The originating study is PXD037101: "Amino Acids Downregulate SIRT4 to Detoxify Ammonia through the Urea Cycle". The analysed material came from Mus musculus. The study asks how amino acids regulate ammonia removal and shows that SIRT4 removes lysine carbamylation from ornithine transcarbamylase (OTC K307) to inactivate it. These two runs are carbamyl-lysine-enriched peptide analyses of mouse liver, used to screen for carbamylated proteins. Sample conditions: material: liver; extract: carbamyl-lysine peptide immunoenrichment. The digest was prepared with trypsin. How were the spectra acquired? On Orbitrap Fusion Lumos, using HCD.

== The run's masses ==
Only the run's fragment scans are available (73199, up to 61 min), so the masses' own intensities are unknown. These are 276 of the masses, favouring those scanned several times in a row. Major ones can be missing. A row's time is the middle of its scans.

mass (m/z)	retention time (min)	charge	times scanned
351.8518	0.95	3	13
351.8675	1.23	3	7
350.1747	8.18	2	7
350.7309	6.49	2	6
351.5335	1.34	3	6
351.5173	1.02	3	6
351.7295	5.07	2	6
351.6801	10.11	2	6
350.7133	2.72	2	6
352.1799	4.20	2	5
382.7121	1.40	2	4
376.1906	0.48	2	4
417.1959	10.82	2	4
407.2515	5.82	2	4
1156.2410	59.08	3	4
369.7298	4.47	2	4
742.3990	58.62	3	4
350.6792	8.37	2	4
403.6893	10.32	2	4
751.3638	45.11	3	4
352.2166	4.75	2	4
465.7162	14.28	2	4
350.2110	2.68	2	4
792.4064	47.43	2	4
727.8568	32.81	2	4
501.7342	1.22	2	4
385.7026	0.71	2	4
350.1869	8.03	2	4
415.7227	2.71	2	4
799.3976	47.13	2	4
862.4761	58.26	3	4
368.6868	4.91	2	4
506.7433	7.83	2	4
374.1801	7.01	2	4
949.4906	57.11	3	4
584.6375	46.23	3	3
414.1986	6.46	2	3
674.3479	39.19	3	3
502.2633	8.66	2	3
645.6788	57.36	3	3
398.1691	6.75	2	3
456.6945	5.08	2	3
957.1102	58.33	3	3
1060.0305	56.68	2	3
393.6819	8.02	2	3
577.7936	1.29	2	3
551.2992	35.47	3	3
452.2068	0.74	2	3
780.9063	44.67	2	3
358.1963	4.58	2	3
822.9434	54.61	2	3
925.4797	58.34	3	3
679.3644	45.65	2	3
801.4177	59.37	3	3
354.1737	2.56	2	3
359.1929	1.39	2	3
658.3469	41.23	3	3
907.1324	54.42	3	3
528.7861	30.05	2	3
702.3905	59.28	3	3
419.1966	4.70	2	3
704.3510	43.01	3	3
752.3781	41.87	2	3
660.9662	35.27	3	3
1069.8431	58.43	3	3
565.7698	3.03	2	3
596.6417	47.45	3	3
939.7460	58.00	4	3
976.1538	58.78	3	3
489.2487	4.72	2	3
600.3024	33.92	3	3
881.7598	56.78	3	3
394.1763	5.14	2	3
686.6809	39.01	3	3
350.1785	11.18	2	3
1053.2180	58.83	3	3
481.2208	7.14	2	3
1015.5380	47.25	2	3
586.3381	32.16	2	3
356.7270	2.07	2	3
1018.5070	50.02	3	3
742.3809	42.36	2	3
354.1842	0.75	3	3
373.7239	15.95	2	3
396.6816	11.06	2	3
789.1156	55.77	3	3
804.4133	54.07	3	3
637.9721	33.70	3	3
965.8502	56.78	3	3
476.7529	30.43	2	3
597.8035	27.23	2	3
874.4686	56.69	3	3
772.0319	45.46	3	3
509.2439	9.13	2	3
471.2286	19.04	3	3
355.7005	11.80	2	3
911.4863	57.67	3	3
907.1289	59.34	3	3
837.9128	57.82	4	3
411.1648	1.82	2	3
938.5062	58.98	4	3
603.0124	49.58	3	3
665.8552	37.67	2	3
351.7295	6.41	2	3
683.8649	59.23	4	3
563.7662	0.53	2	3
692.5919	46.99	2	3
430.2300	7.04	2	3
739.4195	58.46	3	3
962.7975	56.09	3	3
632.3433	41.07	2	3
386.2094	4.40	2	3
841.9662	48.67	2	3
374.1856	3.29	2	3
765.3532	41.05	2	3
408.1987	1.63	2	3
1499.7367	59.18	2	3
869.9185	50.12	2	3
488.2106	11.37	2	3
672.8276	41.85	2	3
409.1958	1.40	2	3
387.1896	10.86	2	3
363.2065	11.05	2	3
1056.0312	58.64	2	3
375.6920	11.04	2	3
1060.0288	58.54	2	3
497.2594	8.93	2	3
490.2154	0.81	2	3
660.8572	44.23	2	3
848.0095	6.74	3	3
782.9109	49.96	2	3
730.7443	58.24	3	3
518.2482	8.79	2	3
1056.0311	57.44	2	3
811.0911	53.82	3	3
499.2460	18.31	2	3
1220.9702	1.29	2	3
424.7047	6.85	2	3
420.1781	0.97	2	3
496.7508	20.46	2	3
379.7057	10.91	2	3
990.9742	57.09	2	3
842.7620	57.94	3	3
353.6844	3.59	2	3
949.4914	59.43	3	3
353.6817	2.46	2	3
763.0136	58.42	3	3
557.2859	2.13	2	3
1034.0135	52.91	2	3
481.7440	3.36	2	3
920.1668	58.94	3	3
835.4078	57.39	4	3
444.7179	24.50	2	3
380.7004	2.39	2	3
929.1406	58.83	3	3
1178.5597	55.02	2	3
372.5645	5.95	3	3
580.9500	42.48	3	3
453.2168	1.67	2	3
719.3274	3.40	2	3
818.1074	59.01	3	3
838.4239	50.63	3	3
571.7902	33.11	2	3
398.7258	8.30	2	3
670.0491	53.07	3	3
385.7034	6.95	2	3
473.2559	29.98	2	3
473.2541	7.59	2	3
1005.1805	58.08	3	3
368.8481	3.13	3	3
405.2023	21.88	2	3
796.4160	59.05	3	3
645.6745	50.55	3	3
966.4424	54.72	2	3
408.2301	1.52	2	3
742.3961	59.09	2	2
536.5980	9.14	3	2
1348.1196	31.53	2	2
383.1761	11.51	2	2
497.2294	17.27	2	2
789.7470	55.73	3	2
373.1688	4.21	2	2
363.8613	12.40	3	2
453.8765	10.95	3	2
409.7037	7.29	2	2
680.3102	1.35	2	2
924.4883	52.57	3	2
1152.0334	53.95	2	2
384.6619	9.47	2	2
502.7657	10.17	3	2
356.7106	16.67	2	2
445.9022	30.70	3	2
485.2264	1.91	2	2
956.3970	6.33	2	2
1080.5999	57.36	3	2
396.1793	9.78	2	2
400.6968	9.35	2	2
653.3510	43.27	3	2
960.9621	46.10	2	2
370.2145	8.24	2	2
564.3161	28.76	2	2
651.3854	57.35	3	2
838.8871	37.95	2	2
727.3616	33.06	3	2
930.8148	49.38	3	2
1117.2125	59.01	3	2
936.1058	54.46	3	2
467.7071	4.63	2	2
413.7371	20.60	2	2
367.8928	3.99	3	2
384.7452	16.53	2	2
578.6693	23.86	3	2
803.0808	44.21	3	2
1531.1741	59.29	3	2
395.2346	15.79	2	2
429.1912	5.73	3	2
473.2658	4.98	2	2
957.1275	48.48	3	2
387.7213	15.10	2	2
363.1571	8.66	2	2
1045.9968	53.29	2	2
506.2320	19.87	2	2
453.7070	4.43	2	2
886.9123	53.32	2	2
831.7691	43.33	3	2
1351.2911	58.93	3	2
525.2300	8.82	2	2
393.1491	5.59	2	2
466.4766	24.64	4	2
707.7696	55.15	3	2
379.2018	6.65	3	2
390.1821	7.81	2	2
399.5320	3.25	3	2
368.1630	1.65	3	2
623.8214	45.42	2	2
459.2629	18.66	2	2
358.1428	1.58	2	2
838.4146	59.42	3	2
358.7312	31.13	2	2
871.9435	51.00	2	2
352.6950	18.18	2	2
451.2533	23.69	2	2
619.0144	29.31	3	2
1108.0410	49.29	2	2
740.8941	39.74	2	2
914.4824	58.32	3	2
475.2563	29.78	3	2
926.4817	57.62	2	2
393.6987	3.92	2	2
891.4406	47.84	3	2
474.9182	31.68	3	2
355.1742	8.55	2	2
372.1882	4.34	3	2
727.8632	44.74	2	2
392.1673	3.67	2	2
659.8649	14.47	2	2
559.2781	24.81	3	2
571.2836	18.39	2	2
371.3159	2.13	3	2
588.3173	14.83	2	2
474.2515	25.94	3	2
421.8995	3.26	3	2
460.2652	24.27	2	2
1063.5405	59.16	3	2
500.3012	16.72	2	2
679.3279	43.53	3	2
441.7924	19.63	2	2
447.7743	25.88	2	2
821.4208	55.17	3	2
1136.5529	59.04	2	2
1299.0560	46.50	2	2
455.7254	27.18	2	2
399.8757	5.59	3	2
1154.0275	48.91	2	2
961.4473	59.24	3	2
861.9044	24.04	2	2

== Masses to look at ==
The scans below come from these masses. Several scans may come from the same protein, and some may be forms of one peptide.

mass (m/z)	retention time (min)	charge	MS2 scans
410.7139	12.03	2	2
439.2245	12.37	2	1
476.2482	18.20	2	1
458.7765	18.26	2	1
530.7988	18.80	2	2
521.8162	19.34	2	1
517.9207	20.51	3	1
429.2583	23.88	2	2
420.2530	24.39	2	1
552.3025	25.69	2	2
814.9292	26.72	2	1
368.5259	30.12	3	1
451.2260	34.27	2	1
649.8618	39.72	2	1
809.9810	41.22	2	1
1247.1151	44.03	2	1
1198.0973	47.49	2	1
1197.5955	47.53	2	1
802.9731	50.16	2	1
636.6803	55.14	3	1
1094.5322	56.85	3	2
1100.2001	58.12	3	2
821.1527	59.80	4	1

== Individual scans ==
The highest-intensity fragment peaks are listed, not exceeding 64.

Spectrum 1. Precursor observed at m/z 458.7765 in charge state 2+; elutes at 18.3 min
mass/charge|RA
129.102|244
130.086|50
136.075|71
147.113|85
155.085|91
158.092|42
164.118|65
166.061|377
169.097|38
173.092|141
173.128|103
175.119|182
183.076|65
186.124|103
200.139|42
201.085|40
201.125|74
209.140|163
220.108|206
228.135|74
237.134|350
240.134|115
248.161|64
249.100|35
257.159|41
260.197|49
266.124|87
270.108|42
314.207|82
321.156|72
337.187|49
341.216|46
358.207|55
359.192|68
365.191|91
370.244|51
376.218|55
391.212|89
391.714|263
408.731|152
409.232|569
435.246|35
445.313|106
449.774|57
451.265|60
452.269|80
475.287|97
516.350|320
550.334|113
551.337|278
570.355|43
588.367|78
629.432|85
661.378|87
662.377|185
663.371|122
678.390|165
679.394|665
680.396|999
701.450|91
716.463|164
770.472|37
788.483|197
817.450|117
Sequence: EASLAK(+57.02)IK
Probability: 40%
Could also be: something else 60%
Annotated peaks:
516.350 y4
129.102 y1-H2O
716.463 y6
173.092 a2
445.313 y3
147.113 y1
629.432 y5
183.076 b2-H2O
449.774 precursor-H2O^2+
130.086 y1-NH3
260.197 y2
270.108 b3-H2O
201.085 b2
770.472 y7-NH3

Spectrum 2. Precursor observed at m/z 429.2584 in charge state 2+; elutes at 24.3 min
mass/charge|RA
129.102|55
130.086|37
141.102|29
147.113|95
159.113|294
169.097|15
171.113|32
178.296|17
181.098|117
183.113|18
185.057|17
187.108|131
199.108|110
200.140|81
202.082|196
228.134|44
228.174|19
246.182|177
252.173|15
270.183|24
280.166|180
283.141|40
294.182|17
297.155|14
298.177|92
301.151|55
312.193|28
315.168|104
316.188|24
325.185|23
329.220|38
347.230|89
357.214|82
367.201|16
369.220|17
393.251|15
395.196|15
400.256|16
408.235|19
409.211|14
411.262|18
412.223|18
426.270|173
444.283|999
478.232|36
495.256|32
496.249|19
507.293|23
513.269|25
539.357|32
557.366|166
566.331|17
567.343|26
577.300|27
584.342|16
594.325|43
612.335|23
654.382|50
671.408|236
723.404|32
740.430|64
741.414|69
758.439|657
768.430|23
Sequence: VSNLPTVK
Probability: 99%
Annotated peaks:
444.283 y4
758.439 y7
159.113 a2
671.408 y6
202.082 SN internal
280.166 PTV-H2O internal
246.182 y2
426.270 y4-H2O
557.366 y5
187.108 b2
181.098 PT-H2O internal
199.108 PT internal
315.168 SNL internal
147.113 y1
298.177 PTV internal
347.230 y3
200.140 NL-CO internal
741.414 y7-NH3
740.430 y7-H2O
129.102 y1-H2O
301.151 b3
654.382 y6-NH3
228.134 NL internal
594.325 b6-H2O
283.141 b3-H2O
329.220 y3-H2O
130.086 y1-NH3
539.357 y5-H2O
171.113 PT-CO internal
312.193 LPT internal
270.183 y5-H2O^2+
612.335 b6
325.185 NLP internal
411.262 LPTV internal
412.223 SNLP internal
294.182 LPT-H2O internal
584.342 a6
169.097 b2-H2O
297.155 SNL-H2O internal

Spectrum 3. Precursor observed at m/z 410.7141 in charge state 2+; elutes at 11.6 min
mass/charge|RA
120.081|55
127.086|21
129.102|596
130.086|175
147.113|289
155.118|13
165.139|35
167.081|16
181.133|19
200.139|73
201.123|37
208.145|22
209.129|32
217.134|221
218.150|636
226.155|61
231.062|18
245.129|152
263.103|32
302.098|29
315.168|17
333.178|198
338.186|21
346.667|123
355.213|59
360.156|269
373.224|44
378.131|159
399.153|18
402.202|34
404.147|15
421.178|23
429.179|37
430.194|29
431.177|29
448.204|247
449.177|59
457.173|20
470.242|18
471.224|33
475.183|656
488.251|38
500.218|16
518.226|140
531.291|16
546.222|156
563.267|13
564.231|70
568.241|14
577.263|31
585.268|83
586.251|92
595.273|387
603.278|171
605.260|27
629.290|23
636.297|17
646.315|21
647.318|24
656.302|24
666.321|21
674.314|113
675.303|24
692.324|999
Sequence: KPFDDAK
Probability: 99%
Annotated peaks:
692.324 y6
475.183 PFDD internal
218.150 y2
129.102 y1-H2O
595.273 y5
147.113 y1
360.156 PFD internal
448.204 y4
217.134 PF-CO internal
333.178 y3
130.086 y1-NH3
603.278 b5
378.131 FDD internal
546.222 PFDDA internal
245.129 PF internal
346.667 y6^2+
674.314 b6
586.251 b5-NH3
585.268 b5-H2O
200.139 y2-H2O
226.155 b2
355.213 b3-H2O
120.081 imm F
373.224 b3
488.251 b4
201.123 y2-NH3
402.202 precursor-NH3^2+
471.224 b4-NH3
263.103 FD internal
209.129 b2-NH3
577.263 y5-H2O
302.098 DDA internal
431.177 y4-NH3
430.194 y4-H2O
675.303 y6-NH3
656.302 b6-H2O
208.145 b2-H2O
470.242 b4-H2O
231.062 DD internal
315.168 y3-H2O

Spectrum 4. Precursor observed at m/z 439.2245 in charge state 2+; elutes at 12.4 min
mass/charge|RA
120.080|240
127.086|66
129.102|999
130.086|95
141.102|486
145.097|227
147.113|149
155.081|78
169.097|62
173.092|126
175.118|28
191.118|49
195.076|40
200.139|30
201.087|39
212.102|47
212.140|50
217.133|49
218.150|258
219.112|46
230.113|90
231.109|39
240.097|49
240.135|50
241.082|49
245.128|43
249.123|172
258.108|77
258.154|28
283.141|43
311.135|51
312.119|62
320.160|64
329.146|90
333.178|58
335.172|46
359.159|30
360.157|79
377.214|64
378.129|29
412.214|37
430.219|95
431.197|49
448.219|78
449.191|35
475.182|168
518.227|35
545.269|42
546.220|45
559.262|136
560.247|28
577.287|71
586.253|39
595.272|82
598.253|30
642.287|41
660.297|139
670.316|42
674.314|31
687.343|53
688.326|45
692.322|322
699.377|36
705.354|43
Sequence: unidentified

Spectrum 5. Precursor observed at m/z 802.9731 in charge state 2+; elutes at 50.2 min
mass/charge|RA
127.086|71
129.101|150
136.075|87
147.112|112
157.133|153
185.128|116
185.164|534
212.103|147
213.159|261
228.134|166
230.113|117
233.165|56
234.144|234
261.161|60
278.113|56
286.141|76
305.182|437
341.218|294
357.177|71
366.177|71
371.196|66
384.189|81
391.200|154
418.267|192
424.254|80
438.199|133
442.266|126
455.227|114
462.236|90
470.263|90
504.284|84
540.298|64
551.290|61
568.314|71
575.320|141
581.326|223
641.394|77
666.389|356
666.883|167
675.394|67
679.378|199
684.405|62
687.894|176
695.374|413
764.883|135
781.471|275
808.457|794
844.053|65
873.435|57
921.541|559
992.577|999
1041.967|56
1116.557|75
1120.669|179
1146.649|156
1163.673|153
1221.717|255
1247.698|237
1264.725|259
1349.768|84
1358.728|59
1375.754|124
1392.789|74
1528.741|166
Sequence: LVQTK(+43.01)AILNYIASK
Probability: 90%
Annotated peaks:
992.577 y9
808.457 y7
921.541 y8
185.164 a2
305.182 y3
695.374 y6
666.389 b6-H2O
341.218 b3
213.159 b2
1264.725 y11
1247.698 y11-NH3
234.144 y2
581.326 y5
418.267 y4
687.894 y12-H2O^2+
228.134 VQ internal
1146.649 y10-NH3
391.200 LNY internal
157.133 AI-CO internal
1163.673 y10
129.101 y1-H2O
212.103 QT-H2O internal
442.266 b4
1375.754 y12-NH3
230.113 QT internal
185.128 AI internal
147.112 y1
462.236 NYIA internal
136.075 imm Y
504.284 ILNY internal
424.254 b4-H2O
1392.789 y12
684.405 b6
278.113 NY internal

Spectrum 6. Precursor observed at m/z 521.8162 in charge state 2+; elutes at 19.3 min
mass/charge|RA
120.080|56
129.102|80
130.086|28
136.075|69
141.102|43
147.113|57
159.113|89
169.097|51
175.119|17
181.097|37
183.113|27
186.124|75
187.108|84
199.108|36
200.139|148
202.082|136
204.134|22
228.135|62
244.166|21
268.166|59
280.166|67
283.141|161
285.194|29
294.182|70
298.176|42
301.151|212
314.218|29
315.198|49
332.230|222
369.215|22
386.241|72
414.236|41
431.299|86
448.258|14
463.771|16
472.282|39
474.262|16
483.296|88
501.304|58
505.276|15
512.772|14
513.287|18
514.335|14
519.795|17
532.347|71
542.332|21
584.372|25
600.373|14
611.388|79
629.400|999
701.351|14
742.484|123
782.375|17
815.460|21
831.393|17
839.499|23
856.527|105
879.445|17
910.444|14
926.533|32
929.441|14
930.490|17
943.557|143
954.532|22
Compared with scan 2, this peptide measures about 185.12 Da heavier. Recurring here: that scan's b2, b3 and y1. Moved by the same mass: that scan's y2 to 431.299 (y3 here), y3 to 532.347 (y4 here), y4 to 629.400 (y5 here), y5 to 742.484 (y6 here), y6 to 856.527 (y7 here).
Sequence: VSNLPTVK(+57.02)K
Probability: 75%
Could also be: something else 25%
Annotated peaks:
629.400 y5
332.230 y2
301.151 b3
283.141 b3-H2O
200.139 NL-CO internal
943.557 y8
202.082 SN internal
742.484 y6
856.527 y7
159.113 a2
483.296 PTVK(+57.02) internal
431.299 y3
187.108 b2
129.102 y1-H2O
611.388 y5-H2O
386.241 a4
532.347 y4
280.166 PTV-H2O internal
228.135 NL internal
147.113 y1
169.097 b2-H2O
298.176 PTV internal
414.236 b4
472.282 y8^2+
181.097 PT-H2O internal
199.108 PT internal
926.533 y8-NH3
285.194 VK(+57.02) internal
314.218 y2-H2O
130.086 y1-NH3
839.499 y7-NH3
463.771 y8-NH3^2+
514.335 y4-H2O

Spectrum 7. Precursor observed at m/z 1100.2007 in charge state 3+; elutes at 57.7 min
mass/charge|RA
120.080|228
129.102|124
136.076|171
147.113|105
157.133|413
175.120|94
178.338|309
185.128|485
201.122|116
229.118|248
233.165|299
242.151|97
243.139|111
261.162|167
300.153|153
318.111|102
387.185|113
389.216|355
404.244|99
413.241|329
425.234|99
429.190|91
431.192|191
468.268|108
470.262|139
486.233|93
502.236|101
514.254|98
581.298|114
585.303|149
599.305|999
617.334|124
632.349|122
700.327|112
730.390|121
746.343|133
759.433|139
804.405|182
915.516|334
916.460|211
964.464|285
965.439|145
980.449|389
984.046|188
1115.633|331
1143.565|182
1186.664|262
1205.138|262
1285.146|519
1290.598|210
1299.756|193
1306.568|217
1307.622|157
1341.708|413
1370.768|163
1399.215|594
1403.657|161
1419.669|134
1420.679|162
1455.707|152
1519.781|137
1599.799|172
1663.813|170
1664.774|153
Sequence: AIIDMYTEGVADLEIMILYYPHM(+15.99)PPEEK via the M+1 peak
Probability: 85%
Could also be: something else 15%
Annotated peaks:
599.305 y5
185.128 b2
157.133 a2
980.449 y8
413.241 b4
1306.568 y10
916.460 y8-CH4SO
1143.565 y19-H2O^2+
1599.799 y13-CH4SO
136.076 imm Y
1663.813 y13
1420.679 y11 M+1
300.153 y5^2+
1419.669 y11
746.343 y6
129.102 y1-H2O
581.298 y5-H2O
387.185 y3-H2O
147.113 y1

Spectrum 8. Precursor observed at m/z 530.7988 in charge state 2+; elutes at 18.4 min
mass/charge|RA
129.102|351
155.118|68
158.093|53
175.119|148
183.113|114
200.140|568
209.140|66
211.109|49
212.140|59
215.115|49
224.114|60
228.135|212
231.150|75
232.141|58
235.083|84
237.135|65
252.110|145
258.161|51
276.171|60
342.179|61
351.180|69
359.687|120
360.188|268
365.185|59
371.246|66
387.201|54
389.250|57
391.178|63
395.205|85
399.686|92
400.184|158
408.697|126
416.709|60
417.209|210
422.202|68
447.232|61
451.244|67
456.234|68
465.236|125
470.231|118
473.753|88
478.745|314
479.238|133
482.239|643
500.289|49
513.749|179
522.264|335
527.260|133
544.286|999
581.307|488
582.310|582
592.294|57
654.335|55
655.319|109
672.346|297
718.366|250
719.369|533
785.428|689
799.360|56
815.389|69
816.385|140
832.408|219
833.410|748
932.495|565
Sequence: KFLQPGSQR
Probability: 99%
Annotated peaks:
544.286 y5
785.428 y7
932.495 y8
672.346 y6
175.119 y1
527.260 y5-NH3
655.319 y6-NH3
371.246 b3-H2O
447.232 y4
276.171 b2
654.335 y6-H2O
158.093 y1-NH3
258.161 b2-H2O
215.115 y4-H2O^2+
500.289 b4-NH3
Likely co-fragmented peptide: NLNHVSYGR, 2+, precursor 530.27. Ions: b2 228.135, y2 232.141, b3 342.179, y3 395.205, b4 479.238, y4 482.239, y5 581.307, y6 718.366, y7 832.408

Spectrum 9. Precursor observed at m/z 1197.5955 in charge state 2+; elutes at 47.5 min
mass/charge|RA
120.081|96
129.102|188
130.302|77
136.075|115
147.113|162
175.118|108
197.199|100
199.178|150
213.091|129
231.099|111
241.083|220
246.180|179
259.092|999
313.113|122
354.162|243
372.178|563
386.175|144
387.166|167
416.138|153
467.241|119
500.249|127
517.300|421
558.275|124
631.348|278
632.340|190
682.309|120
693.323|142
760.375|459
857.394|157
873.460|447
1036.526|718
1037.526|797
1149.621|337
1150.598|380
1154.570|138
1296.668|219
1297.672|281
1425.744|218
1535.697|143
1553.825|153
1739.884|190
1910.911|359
Sequence: EEIIGNGEQQFIYIENGDVVK
Probability: 99%
Annotated peaks:
259.092 b2
1037.526 y9 M+1
1036.526 y9
372.178 b3
760.375 y7
873.460 y8
517.300 y5
1149.621 y10
1297.672 y11 M+1
631.348 y6
354.162 b3-H2O
241.083 b2-H2O
1296.668 y11
129.102 y1-H2O
246.180 y2
147.113 y1
416.138 ENGD internal
467.241 b4-H2O
136.075 imm Y
231.099 a2
120.081 imm F

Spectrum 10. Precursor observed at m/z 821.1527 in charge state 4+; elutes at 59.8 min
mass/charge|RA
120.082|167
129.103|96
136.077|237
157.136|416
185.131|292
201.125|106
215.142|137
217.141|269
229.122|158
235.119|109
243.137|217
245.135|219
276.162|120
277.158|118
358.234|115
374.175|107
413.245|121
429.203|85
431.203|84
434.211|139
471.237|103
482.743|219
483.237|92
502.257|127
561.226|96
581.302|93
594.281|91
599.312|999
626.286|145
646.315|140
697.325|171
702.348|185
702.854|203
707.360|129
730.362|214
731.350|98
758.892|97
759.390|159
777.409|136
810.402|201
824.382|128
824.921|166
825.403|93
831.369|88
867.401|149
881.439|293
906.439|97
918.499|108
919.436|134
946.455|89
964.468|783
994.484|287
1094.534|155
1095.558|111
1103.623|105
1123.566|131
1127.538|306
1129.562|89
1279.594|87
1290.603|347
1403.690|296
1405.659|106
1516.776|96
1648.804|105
Sequence: AIIDMYTEGVADLEIMILYYPHMPPEEK
Probability: 90%
Annotated peaks:
599.312 y5
964.468 y8
157.136 a2
1290.603 y10
1127.538 y9
1403.690 y11
185.131 b2
994.484 b9
217.141 IM-CO internal
136.077 imm Y
245.135 IM internal
482.743 y8^2+
243.137 LE internal
730.362 y18^3+
702.854 y11^2+ M+1
702.348 y11^2+
759.390 y12^2+ M+1
229.122 ID internal
434.211 y7^2+
215.142 LE-CO internal
919.436 b8-H2O
707.360 b6
502.257 y4
413.245 b4
276.162 y2
277.158 LY internal
201.125 ID-CO internal
758.892 y12^2+
1516.776 y12
129.103 y1-H2O
581.302 y5-H2O
825.403 y21^3+
946.455 y8-H2O
1279.594 b12
429.203 ADLE internal

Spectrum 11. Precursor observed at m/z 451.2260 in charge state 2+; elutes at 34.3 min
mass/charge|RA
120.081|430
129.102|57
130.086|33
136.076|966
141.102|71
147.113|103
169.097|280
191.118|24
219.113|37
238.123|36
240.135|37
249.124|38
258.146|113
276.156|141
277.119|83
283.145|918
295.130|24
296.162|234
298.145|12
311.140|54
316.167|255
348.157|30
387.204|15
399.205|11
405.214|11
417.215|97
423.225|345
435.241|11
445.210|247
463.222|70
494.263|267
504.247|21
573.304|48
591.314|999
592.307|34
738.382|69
Sequence: YFPAFEK
Probability: 99%
Annotated peaks:
591.314 y5
136.076 imm Y
283.145 a2
120.081 imm F
423.225 y3
169.097 PA internal
494.263 y4
316.167 FPA internal
445.210 PAFE internal
296.162 y5^2+
276.156 y2
258.146 y2-H2O
147.113 y1
277.119 FE internal
141.102 PA-CO internal
738.382 y6
129.102 y1-H2O
311.140 b2
573.304 y5-H2O
249.124 FE-CO internal
219.113 AF internal
130.086 y1-NH3
348.157 AFE internal
191.118 AF-CO internal
405.214 y3-H2O

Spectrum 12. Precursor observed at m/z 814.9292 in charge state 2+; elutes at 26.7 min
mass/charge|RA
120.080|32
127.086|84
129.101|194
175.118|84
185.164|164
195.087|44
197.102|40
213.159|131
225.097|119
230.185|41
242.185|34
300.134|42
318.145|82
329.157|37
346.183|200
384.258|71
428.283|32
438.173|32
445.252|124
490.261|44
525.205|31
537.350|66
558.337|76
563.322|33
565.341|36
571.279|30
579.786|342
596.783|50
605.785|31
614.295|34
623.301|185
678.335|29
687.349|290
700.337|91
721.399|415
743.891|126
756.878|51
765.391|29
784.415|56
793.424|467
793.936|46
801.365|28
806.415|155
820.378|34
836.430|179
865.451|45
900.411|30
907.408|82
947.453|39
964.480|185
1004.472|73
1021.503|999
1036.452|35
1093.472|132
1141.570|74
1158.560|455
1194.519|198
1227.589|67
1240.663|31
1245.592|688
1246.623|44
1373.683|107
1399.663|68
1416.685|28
Sequence: VLK(+43.01)SHGQDYLVGNR
Probability: 85%
Could also be: something else 15%
Annotated peaks:
1021.503 y9
1245.592 y11
793.424 b7
1158.560 y10
721.399 y6
579.786 y10^2+
346.183 y3
964.480 y8
623.301 y11^2+
836.430 y7
185.164 a2
806.415 precursor-NH3^2+
213.159 b2
445.252 y4
225.097 SH internal
700.337 y12-NH3^2+
175.118 y1
558.337 y5
1004.472 y9-NH3
384.258 b3
1399.663 y12-NH3
1227.589 y11-H2O
756.878 y13-NH3^2+
195.087 HG internal
197.102 SH-CO internal
947.453 y8-NH3
329.157 y3-NH3
614.295 y11-H2O^2+
438.173 HGQD internal
571.279 y10-NH3^2+
765.391 y13^2+
1416.685 y12

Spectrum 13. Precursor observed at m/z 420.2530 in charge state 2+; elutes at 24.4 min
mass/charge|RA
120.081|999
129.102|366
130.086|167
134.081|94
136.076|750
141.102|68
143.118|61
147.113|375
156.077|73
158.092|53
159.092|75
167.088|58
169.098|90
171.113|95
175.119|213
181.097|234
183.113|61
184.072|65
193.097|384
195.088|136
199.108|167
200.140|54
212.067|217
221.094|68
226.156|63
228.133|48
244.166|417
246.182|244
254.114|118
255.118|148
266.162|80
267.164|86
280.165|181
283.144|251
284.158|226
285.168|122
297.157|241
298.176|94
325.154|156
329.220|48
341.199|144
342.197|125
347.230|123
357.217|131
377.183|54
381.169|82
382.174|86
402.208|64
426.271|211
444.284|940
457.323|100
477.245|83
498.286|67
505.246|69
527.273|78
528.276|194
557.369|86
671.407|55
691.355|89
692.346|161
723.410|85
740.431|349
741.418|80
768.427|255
Against scan 2, this peptide measures about 18.01 Da lighter. The peaks in common include that scan's y1, y2, y3, y4, y5 and y6. Moved by the same mass: scan 2's b2 to 169.098, b3 to 283.144, y7 to 740.431.
Sequence: VS(-18.01)NLPTVK
Probability: 90%
Annotated peaks:
444.284 y4
147.113 y1
129.102 y1-H2O
740.431 y7
283.144 b3
246.182 y2
297.157 S(-18.01)NL internal
426.271 y4-H2O
280.165 PTV-H2O internal
130.086 y1-NH3
347.230 y3
298.176 PTV internal
169.098 b2
557.369 y5
723.410 y7-NH3
141.102 a2
671.407 y6
329.220 y3-H2O

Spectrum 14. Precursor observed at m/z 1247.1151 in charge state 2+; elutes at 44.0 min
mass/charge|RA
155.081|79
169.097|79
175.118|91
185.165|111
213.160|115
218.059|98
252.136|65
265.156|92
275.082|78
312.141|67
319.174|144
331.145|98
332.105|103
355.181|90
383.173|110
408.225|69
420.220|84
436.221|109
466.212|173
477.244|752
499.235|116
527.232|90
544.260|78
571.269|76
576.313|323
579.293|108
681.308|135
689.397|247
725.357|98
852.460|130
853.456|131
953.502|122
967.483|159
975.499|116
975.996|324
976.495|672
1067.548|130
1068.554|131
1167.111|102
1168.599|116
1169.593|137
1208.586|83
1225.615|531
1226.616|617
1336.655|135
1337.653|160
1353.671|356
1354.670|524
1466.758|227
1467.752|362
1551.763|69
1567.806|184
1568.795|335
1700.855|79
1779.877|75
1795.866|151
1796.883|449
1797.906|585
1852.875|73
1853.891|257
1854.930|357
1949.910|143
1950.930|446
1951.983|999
Sequence: VLGC(+57.02)NPGPMTLQGTNTYLVGTGSR
Probability: 99%
Annotated peaks:
477.244 y5
1226.616 y12 M+1
1225.615 y12
1354.670 y13 M+1
1467.752 y14 M+1
1353.671 y13
576.313 y6
689.397 y7
1466.758 y14
1567.806 y15
1337.653 y13-NH3 M+1
1795.866 y17
319.174 y3
1169.593 y11 M+1
681.308 b7-NH3
1336.655 y13-NH3
853.456 y8 M+1
1068.554 y10 M+1
1067.548 y10
852.460 y8
953.502 y9
1168.599 y11
975.499 y19^2+
213.160 b2
185.165 a2
383.173 PGPM internal
331.145 LGC(+57.02) internal
725.357 y14-NH3^2+
175.118 y1
527.232 b5-NH3
420.220 y4
1208.586 y12-NH3
544.260 b5
252.136 PGP internal

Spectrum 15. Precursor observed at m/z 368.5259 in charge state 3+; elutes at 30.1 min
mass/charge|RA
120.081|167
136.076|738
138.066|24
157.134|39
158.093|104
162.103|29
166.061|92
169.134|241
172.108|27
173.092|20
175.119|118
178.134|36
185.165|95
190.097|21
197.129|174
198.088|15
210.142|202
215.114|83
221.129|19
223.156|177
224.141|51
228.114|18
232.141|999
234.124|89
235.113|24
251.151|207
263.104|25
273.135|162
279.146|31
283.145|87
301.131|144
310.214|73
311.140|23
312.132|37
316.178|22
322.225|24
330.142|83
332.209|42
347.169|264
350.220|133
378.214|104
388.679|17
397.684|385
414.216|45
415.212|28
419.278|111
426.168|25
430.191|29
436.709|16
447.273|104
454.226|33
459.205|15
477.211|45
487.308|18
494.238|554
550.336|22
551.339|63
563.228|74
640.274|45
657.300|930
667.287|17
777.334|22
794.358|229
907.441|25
Sequence: PVLHYFDGR
Probability: 99%
Annotated peaks:
232.141 y2
657.300 y5
136.076 imm Y
494.238 y4
397.684 y6^2+
347.169 y3
169.134 a2
794.358 y6
251.151 LH internal
223.156 LH-CO internal
197.129 b2
120.081 imm F
273.135 HY-CO internal
301.131 HY internal
350.220 VLH internal
175.119 y1
419.278 a4
447.273 b4
158.093 y1-NH3
283.145 YF-CO internal
330.142 y3-NH3
215.114 y2-NH3
563.228 HYFD internal
310.214 b3
224.141 b4^2+
640.274 y5-NH3
477.211 y4-NH3
414.216 LHY internal
454.226 y7^2+
263.104 FD internal
907.441 y7
426.168 YFD internal
311.140 YF internal
777.334 y6-NH3
388.679 y6-H2O^2+

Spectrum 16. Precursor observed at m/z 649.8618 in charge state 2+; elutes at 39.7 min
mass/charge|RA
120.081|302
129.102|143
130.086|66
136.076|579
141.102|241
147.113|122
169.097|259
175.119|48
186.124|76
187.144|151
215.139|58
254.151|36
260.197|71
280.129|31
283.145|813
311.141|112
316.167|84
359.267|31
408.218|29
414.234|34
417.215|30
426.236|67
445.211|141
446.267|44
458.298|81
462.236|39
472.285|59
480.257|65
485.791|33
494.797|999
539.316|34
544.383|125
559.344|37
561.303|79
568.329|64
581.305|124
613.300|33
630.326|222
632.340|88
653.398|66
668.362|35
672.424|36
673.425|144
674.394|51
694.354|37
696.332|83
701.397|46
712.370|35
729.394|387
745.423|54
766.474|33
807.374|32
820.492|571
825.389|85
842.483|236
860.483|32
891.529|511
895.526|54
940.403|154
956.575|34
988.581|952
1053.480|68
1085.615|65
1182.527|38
Compared with scan 11, the neutral mass is about 397.27 Da heavier. The peaks in common include scan 11's b2 and y1. Moved by the same mass, divided by the ion's charge: scan 11's y2 to 673.425 (y5 here), y3 to 820.492 (y6 here), y4 to 891.529 (y7 here), y5 to 988.581 (y8 here), y5^2+ to 494.797 (y8^2+ here).
Sequence: YFPAFEK(+57.02)VLK
Probability: 75%
Could also be: something else 25%
Annotated peaks:
494.797 y8^2+
988.581 y8
283.145 a2
136.076 imm Y
820.492 y6
891.529 y7
729.394 PAFEK(+57.02)V internal
120.081 imm F
169.097 PA internal
141.102 PA-CO internal
630.326 PAFEK(+57.02) internal
673.425 y5
129.102 y1-H2O
445.211 PAFE internal
544.383 y4
147.113 y1
311.141 b2
316.167 FPA internal
561.303 FEK(+57.02)V internal
260.197 y2
130.086 y1-NH3
568.329 y9^2+
446.267 y7^2+
462.236 FEK(+57.02) internal
414.234 EK(+57.02)V internal
485.791 y8-H2O^2+
359.267 y3

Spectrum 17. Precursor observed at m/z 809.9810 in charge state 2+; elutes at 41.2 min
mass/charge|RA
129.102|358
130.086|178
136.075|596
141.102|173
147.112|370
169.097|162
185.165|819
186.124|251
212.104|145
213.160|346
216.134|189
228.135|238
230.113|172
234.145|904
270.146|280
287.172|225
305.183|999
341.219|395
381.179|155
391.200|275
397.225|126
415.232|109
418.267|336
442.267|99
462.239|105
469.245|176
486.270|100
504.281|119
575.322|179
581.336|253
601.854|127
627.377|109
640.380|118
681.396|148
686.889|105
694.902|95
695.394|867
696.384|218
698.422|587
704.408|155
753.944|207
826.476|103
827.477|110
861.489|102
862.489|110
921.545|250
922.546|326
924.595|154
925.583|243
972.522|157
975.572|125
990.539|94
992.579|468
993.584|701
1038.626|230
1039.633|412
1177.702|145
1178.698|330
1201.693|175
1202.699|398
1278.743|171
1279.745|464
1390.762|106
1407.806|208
Against scan 5, the neutral mass is about 14.02 Da heavier. The peaks in common include that scan's b4, y1, y2, y3, y4, y5, y8 and y9. Shifted by that mass: scan 5's b6 to 698.422, y10 to 1177.702, y11 to 1278.743.
Sequence: LVQTK(+57.02)AILNYIASK
Probability: 90%
Annotated peaks:
305.183 y3
234.145 y2
695.394 y12-NH3^2+
185.165 a2
136.075 imm Y
698.422 b6
992.579 y9
341.219 b3
147.112 y1
129.102 y1-H2O
213.160 b2
418.267 y4
391.200 LNY internal
581.336 y5
921.545 y8
228.135 VQ internal
1038.626 b9
287.172 y3-H2O
216.134 y2-H2O
130.086 y1-NH3
1201.693 b10
230.113 QT internal
1278.743 y11
924.595 b8
681.396 b6-NH3
212.104 QT-H2O internal
1177.702 y10
504.281 ILNY internal
627.377 b5
415.232 QTK(+57.02) internal
462.239 NYIA internal
486.270 QTK(+57.02)A internal
442.267 b4
694.902 y12-H2O^2+

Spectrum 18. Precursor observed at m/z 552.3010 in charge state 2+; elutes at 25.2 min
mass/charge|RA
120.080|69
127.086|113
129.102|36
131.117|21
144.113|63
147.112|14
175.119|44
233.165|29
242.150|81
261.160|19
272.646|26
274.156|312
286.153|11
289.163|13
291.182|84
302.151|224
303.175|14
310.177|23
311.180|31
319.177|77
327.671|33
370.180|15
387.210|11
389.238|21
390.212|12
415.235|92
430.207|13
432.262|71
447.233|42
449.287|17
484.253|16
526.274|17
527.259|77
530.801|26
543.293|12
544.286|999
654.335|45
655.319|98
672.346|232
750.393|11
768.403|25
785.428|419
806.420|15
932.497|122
Compared with scan 8, the neutral mass is about 43.00 Da heavier. The peaks in common include that scan's y1, y4, y5, y6, y7 and y8. Moved by the same mass: that scan's b2 to 319.177.
Sequence: K(+43.01)FLQPGSQR
Probability: 75%
Could also be: (+43.01)-KFLQPGSQR 15%
The site of the modification is ambiguous.
Annotated peaks, taking the likeliest candidate:
544.286 y5
785.428 y7
672.346 y6
302.151 b2-NH3
932.497 y8
655.319 y6-NH3
415.235 b3-NH3
291.182 a2
242.150 LQ internal
527.259 y5-NH3
319.177 b2
432.262 b3
120.080 imm F
144.113 a1
654.335 y6-H2O
175.119 y1
447.233 y4
327.671 y6-H2O^2+
233.165 FL-CO internal
272.646 y5^2+
768.403 y7-NH3
261.160 FL internal
526.274 y5-H2O
303.175 y2
430.207 y4-NH3
390.212 y3
543.293 precursor-H2O^2+
286.153 y2-NH3

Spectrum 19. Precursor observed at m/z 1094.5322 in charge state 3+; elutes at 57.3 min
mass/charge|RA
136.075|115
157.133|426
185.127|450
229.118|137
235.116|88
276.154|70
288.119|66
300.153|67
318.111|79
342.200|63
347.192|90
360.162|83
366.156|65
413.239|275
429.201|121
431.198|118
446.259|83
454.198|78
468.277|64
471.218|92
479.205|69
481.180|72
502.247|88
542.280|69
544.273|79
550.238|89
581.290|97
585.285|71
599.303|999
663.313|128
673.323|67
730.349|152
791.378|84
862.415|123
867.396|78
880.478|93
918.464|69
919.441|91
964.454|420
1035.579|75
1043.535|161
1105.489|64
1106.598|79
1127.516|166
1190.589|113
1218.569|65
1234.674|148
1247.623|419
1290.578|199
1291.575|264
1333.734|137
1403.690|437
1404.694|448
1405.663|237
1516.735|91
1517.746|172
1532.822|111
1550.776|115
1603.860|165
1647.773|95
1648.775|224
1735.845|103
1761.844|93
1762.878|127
Same neutral mass as scan 10, in a different charge state, but 3 min earlier. The peaks in common include that scan's b4, y2, y4, y5, y8, y9, y10 and y11.
Sequence: AIIDMYTEGVADLEIMILYYPHMPPEEK
Probability: 99%
Annotated peaks:
599.303 y5
185.127 b2
1404.694 y11 M+1
1403.690 y11
157.133 a2
964.454 y8
413.239 b4
1291.575 y10 M+1
1290.578 y10
1127.516 y9
730.349 y6
229.118 ID internal
136.075 imm Y
581.290 y5-H2O
1647.773 y13
1516.735 y12
919.441 b8-H2O
502.247 y4
235.116 PH internal
544.273 b5
867.396 y7
276.154 y2
300.153 y5^2+
288.119 TEG internal
366.156 PHM internal
342.200 IID internal

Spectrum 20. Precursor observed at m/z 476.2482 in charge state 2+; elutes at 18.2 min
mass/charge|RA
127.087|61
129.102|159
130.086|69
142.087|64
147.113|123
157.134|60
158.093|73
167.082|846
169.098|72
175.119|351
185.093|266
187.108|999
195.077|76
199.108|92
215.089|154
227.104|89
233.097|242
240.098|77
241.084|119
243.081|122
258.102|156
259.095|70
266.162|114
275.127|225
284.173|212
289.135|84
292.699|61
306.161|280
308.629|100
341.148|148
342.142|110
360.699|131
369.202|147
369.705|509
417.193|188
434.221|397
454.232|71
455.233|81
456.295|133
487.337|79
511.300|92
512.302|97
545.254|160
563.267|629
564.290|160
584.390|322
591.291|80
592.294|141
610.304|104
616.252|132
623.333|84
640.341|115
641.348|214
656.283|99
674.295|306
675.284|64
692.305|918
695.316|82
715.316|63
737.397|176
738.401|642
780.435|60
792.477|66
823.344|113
Sequence: DVPENLHK
Probability: 98%
Annotated peaks:
187.108 a2
284.173 y2
737.397 y6
129.102 y1-H2O
369.202 y6^2+
147.113 y1
640.341 y5
266.162 y2-H2O
511.300 y4
130.086 y1-NH3

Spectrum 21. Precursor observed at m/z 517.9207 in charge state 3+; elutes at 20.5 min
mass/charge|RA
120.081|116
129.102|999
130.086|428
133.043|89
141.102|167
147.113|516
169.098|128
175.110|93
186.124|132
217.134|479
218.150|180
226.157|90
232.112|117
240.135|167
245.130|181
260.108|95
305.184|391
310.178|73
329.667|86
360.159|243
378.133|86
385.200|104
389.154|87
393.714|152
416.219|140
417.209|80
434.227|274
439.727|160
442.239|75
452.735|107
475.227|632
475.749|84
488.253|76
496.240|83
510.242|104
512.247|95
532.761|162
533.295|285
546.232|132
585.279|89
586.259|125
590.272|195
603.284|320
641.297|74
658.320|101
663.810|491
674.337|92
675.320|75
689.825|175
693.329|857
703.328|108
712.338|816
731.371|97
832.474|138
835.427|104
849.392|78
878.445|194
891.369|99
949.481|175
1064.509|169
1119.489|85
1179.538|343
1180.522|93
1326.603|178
Against scan 3, this peptide measures about 731.33 Da heavier. The peaks in common include that scan's b2, b4, b5, y1 and y2. Moved by the same mass, divided by the ion's charge: scan 3's y3 to 1064.509 (y9 here), y4 to 1179.538 (y10 here), y5 to 1326.603 (y11 here), y6^2+ to 712.338 (y12^2+ here).
Sequence: KPFDDAK(+57.02)C(+57.02)VESAK
Probability: 90%
Annotated peaks:
129.102 y1-H2O
693.329 y6
712.338 y12^2+
475.227 y12^3+
147.113 y1
663.810 y11^2+
217.134 PF-CO internal
130.086 y1-NH3
305.184 y3
1179.538 y10
603.284 b5
533.295 y5
434.227 y4
360.159 PFD internal
590.272 y10^2+
878.445 y7
245.130 PF internal
218.150 y2
1326.603 y11
949.481 y8
1064.509 y9
532.761 y9^2+
439.727 y7^2+
416.219 y4-H2O
586.259 b5-NH3
232.112 C(+57.02)V-CO internal
120.081 imm F
703.328 b12^2+
510.242 b8^2+
512.247 precursor-NH3^3+
260.108 C(+57.02)V internal
226.157 b2
133.043 imm C(cam)
389.154 C(+57.02)VE internal
378.133 FDD internal
488.253 b4
675.320 y6-H2O

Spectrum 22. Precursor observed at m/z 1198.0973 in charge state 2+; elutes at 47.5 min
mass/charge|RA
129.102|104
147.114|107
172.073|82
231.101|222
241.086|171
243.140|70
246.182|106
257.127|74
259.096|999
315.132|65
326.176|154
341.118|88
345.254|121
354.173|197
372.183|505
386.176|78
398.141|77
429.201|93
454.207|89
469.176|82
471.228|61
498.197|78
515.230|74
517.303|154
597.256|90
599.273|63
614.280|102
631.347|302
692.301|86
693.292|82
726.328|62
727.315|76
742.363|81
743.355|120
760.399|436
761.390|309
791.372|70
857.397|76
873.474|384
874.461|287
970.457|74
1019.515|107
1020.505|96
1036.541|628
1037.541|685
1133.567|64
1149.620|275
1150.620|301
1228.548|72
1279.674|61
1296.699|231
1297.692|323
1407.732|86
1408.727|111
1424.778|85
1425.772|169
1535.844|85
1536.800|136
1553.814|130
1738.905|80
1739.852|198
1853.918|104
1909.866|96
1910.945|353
Sequence: EEIIGNGEQQ(+0.98)FIYIENGDVVK
Probability: 30%
Could also be: EEIIGNGEQ(+0.98)QFIYIENGDVVK 20%; EEIIGN(+0.98)GEQQFIYIENGDVVK 20%; EEIIGNGEQQFIYIENGDVVK via the M+1 peak 15%
The extra dalton could be deamidation or an isotope peak.
Annotated peaks, taking the likeliest candidate:
259.096 b2
1037.541 y9 M+1
1036.541 y9
372.183 b3
760.399 y7
873.474 y8
1910.945 y17
1297.692 y11 M+1
631.347 y6
1150.620 y10 M+1
1149.620 y10
1296.699 y11
231.101 a2
1739.852 y15
354.173 b3-H2O
241.086 b2-H2O
517.303 y5
1536.800 y13-NH3
1553.814 y13
345.254 y3
743.355 y7-NH3
1408.727 y12-NH3
147.114 y1
1019.515 y9-NH3
246.182 y2
129.102 y1-H2O
1853.918 y16
1407.732 y12-H2O
172.073 GN internal
970.457 b9
1228.548 b11-H2O
315.132 GEQ internal
1133.567 y20^2+
1279.674 y11-NH3

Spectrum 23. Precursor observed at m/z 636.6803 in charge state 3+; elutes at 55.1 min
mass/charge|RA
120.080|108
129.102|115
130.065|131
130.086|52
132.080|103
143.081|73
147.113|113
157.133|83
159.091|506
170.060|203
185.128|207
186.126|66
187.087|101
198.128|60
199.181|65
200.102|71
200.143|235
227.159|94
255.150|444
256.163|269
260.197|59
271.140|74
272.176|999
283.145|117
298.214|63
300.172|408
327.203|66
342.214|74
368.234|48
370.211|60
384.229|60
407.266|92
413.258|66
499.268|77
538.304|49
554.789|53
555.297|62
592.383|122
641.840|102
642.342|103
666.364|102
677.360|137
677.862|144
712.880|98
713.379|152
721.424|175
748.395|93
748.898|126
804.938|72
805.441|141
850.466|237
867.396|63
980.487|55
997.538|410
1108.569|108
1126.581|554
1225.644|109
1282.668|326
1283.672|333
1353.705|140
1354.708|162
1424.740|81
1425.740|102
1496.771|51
Sequence: WLLAAAGVEFEEK(+57.02)FLK
Probability: 90%
Annotated peaks:
272.176 a2
1126.581 y8
159.091 imm W
997.538 y7
300.172 b2
1283.672 y10 M+1
1282.668 y10
850.466 y6
185.128 LA internal
721.424 y5
1354.708 y11 M+1
713.379 y12^2+ M+1
677.862 y11^2+ M+1
1353.705 y11
677.360 y11^2+
748.898 y13^2+ M+1
592.383 y4
129.102 y1-H2O
147.113 y1
1225.644 y9
1108.569 y8-H2O
120.080 imm F
642.342 y10^2+ M+1
1425.740 y12 M+1
641.840 y10^2+
712.880 y12^2+
748.395 y13^2+
407.266 y3
157.133 LA-CO internal
1424.740 y12
499.268 y7^2+
271.140 AAAG internal
143.081 AA internal
804.938 y14^2+
200.102 AAG internal
413.258 b3
327.203 LAAA internal
298.214 LLA internal
260.197 y2
554.789 y8-H2O^2+
130.086 y1-NH3

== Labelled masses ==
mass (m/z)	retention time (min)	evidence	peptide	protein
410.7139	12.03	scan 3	KPFDDAK	Gsta3
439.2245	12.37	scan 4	unknown	-
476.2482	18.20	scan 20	DVPENLHK	Lactb2
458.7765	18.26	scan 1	EASLAK(+57.02)IK (only a guess)	Gsta3, if the peptide is right
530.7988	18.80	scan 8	KFLQPGSQR	Gsta3 (or a close relative)
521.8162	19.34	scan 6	VSNLPTVK(+57.02)K (uncertain)	Gsta3, if the peptide is right
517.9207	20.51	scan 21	KPFDDAK(+57.02)C(+57.02)VESAK	Gsta3
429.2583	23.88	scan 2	VSNLPTVK	Gsta3
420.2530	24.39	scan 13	VS(-18.01)NLPTVK	Gsta3
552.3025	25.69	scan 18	K(+43.01)FLQPGSQR (site uncertain)	Gsta3 (or a close relative)
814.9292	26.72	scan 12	VLK(+43.01)SHGQDYLVGNR	Gsta3 (or a close relative)
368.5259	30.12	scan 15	PVLHYFDGR	Gsta3
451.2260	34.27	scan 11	YFPAFEK	Gsta3
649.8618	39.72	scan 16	YFPAFEK(+57.02)VLK (uncertain)	Gsta3, if the peptide is right
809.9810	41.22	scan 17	LVQTK(+57.02)AILNYIASK	Gsta3
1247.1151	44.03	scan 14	VLGC(+57.02)NPGPMTLQGTNTYLVGTGSR	Lactb2
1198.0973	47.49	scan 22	EEIIGNGEQQ(+0.98)FIYIENGDVVK (uncertain)	Lactb2
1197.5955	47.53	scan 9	EEIIGNGEQQFIYIENGDVVK	Lactb2
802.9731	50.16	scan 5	LVQTK(+43.01)AILNYIASK	Gsta3
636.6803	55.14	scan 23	WLLAAAGVEFEEK(+57.02)FLK	Gsta3
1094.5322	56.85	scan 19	AIIDMYTEGVADLEIMILYYPHMPPEEK	Gsta3
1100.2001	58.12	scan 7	AIIDMYTEGVADLEIMILYYPHM(+15.99)PPEEK via the M+1 peak	Gsta3
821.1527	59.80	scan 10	AIIDMYTEGVADLEIMILYYPHMPPEEK	Gsta3

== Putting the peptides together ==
- Scans 2, 3, 5, 7, 8, 10, 11, 12, 13, 15, 17, 18, 19, 21 and 23: 10 peptides of Glutathione S-transferase A3 (Gsta3, P30115). These scans cover residues 5-13, 21-36, 65-78, 90-117, 132-152 and 188-217 of its 221 residues. 2 of the peptides could also come from a close relative. Scans 1, 6 and 16 may belong here too.
- Scans 9, 14, 20 and 22: 3 peptides of Endoribonuclease LACTB2 (Lactb2, Q99KR3). These scans cover residues 18-41, 111-131 and 248-255 of its 288 residues.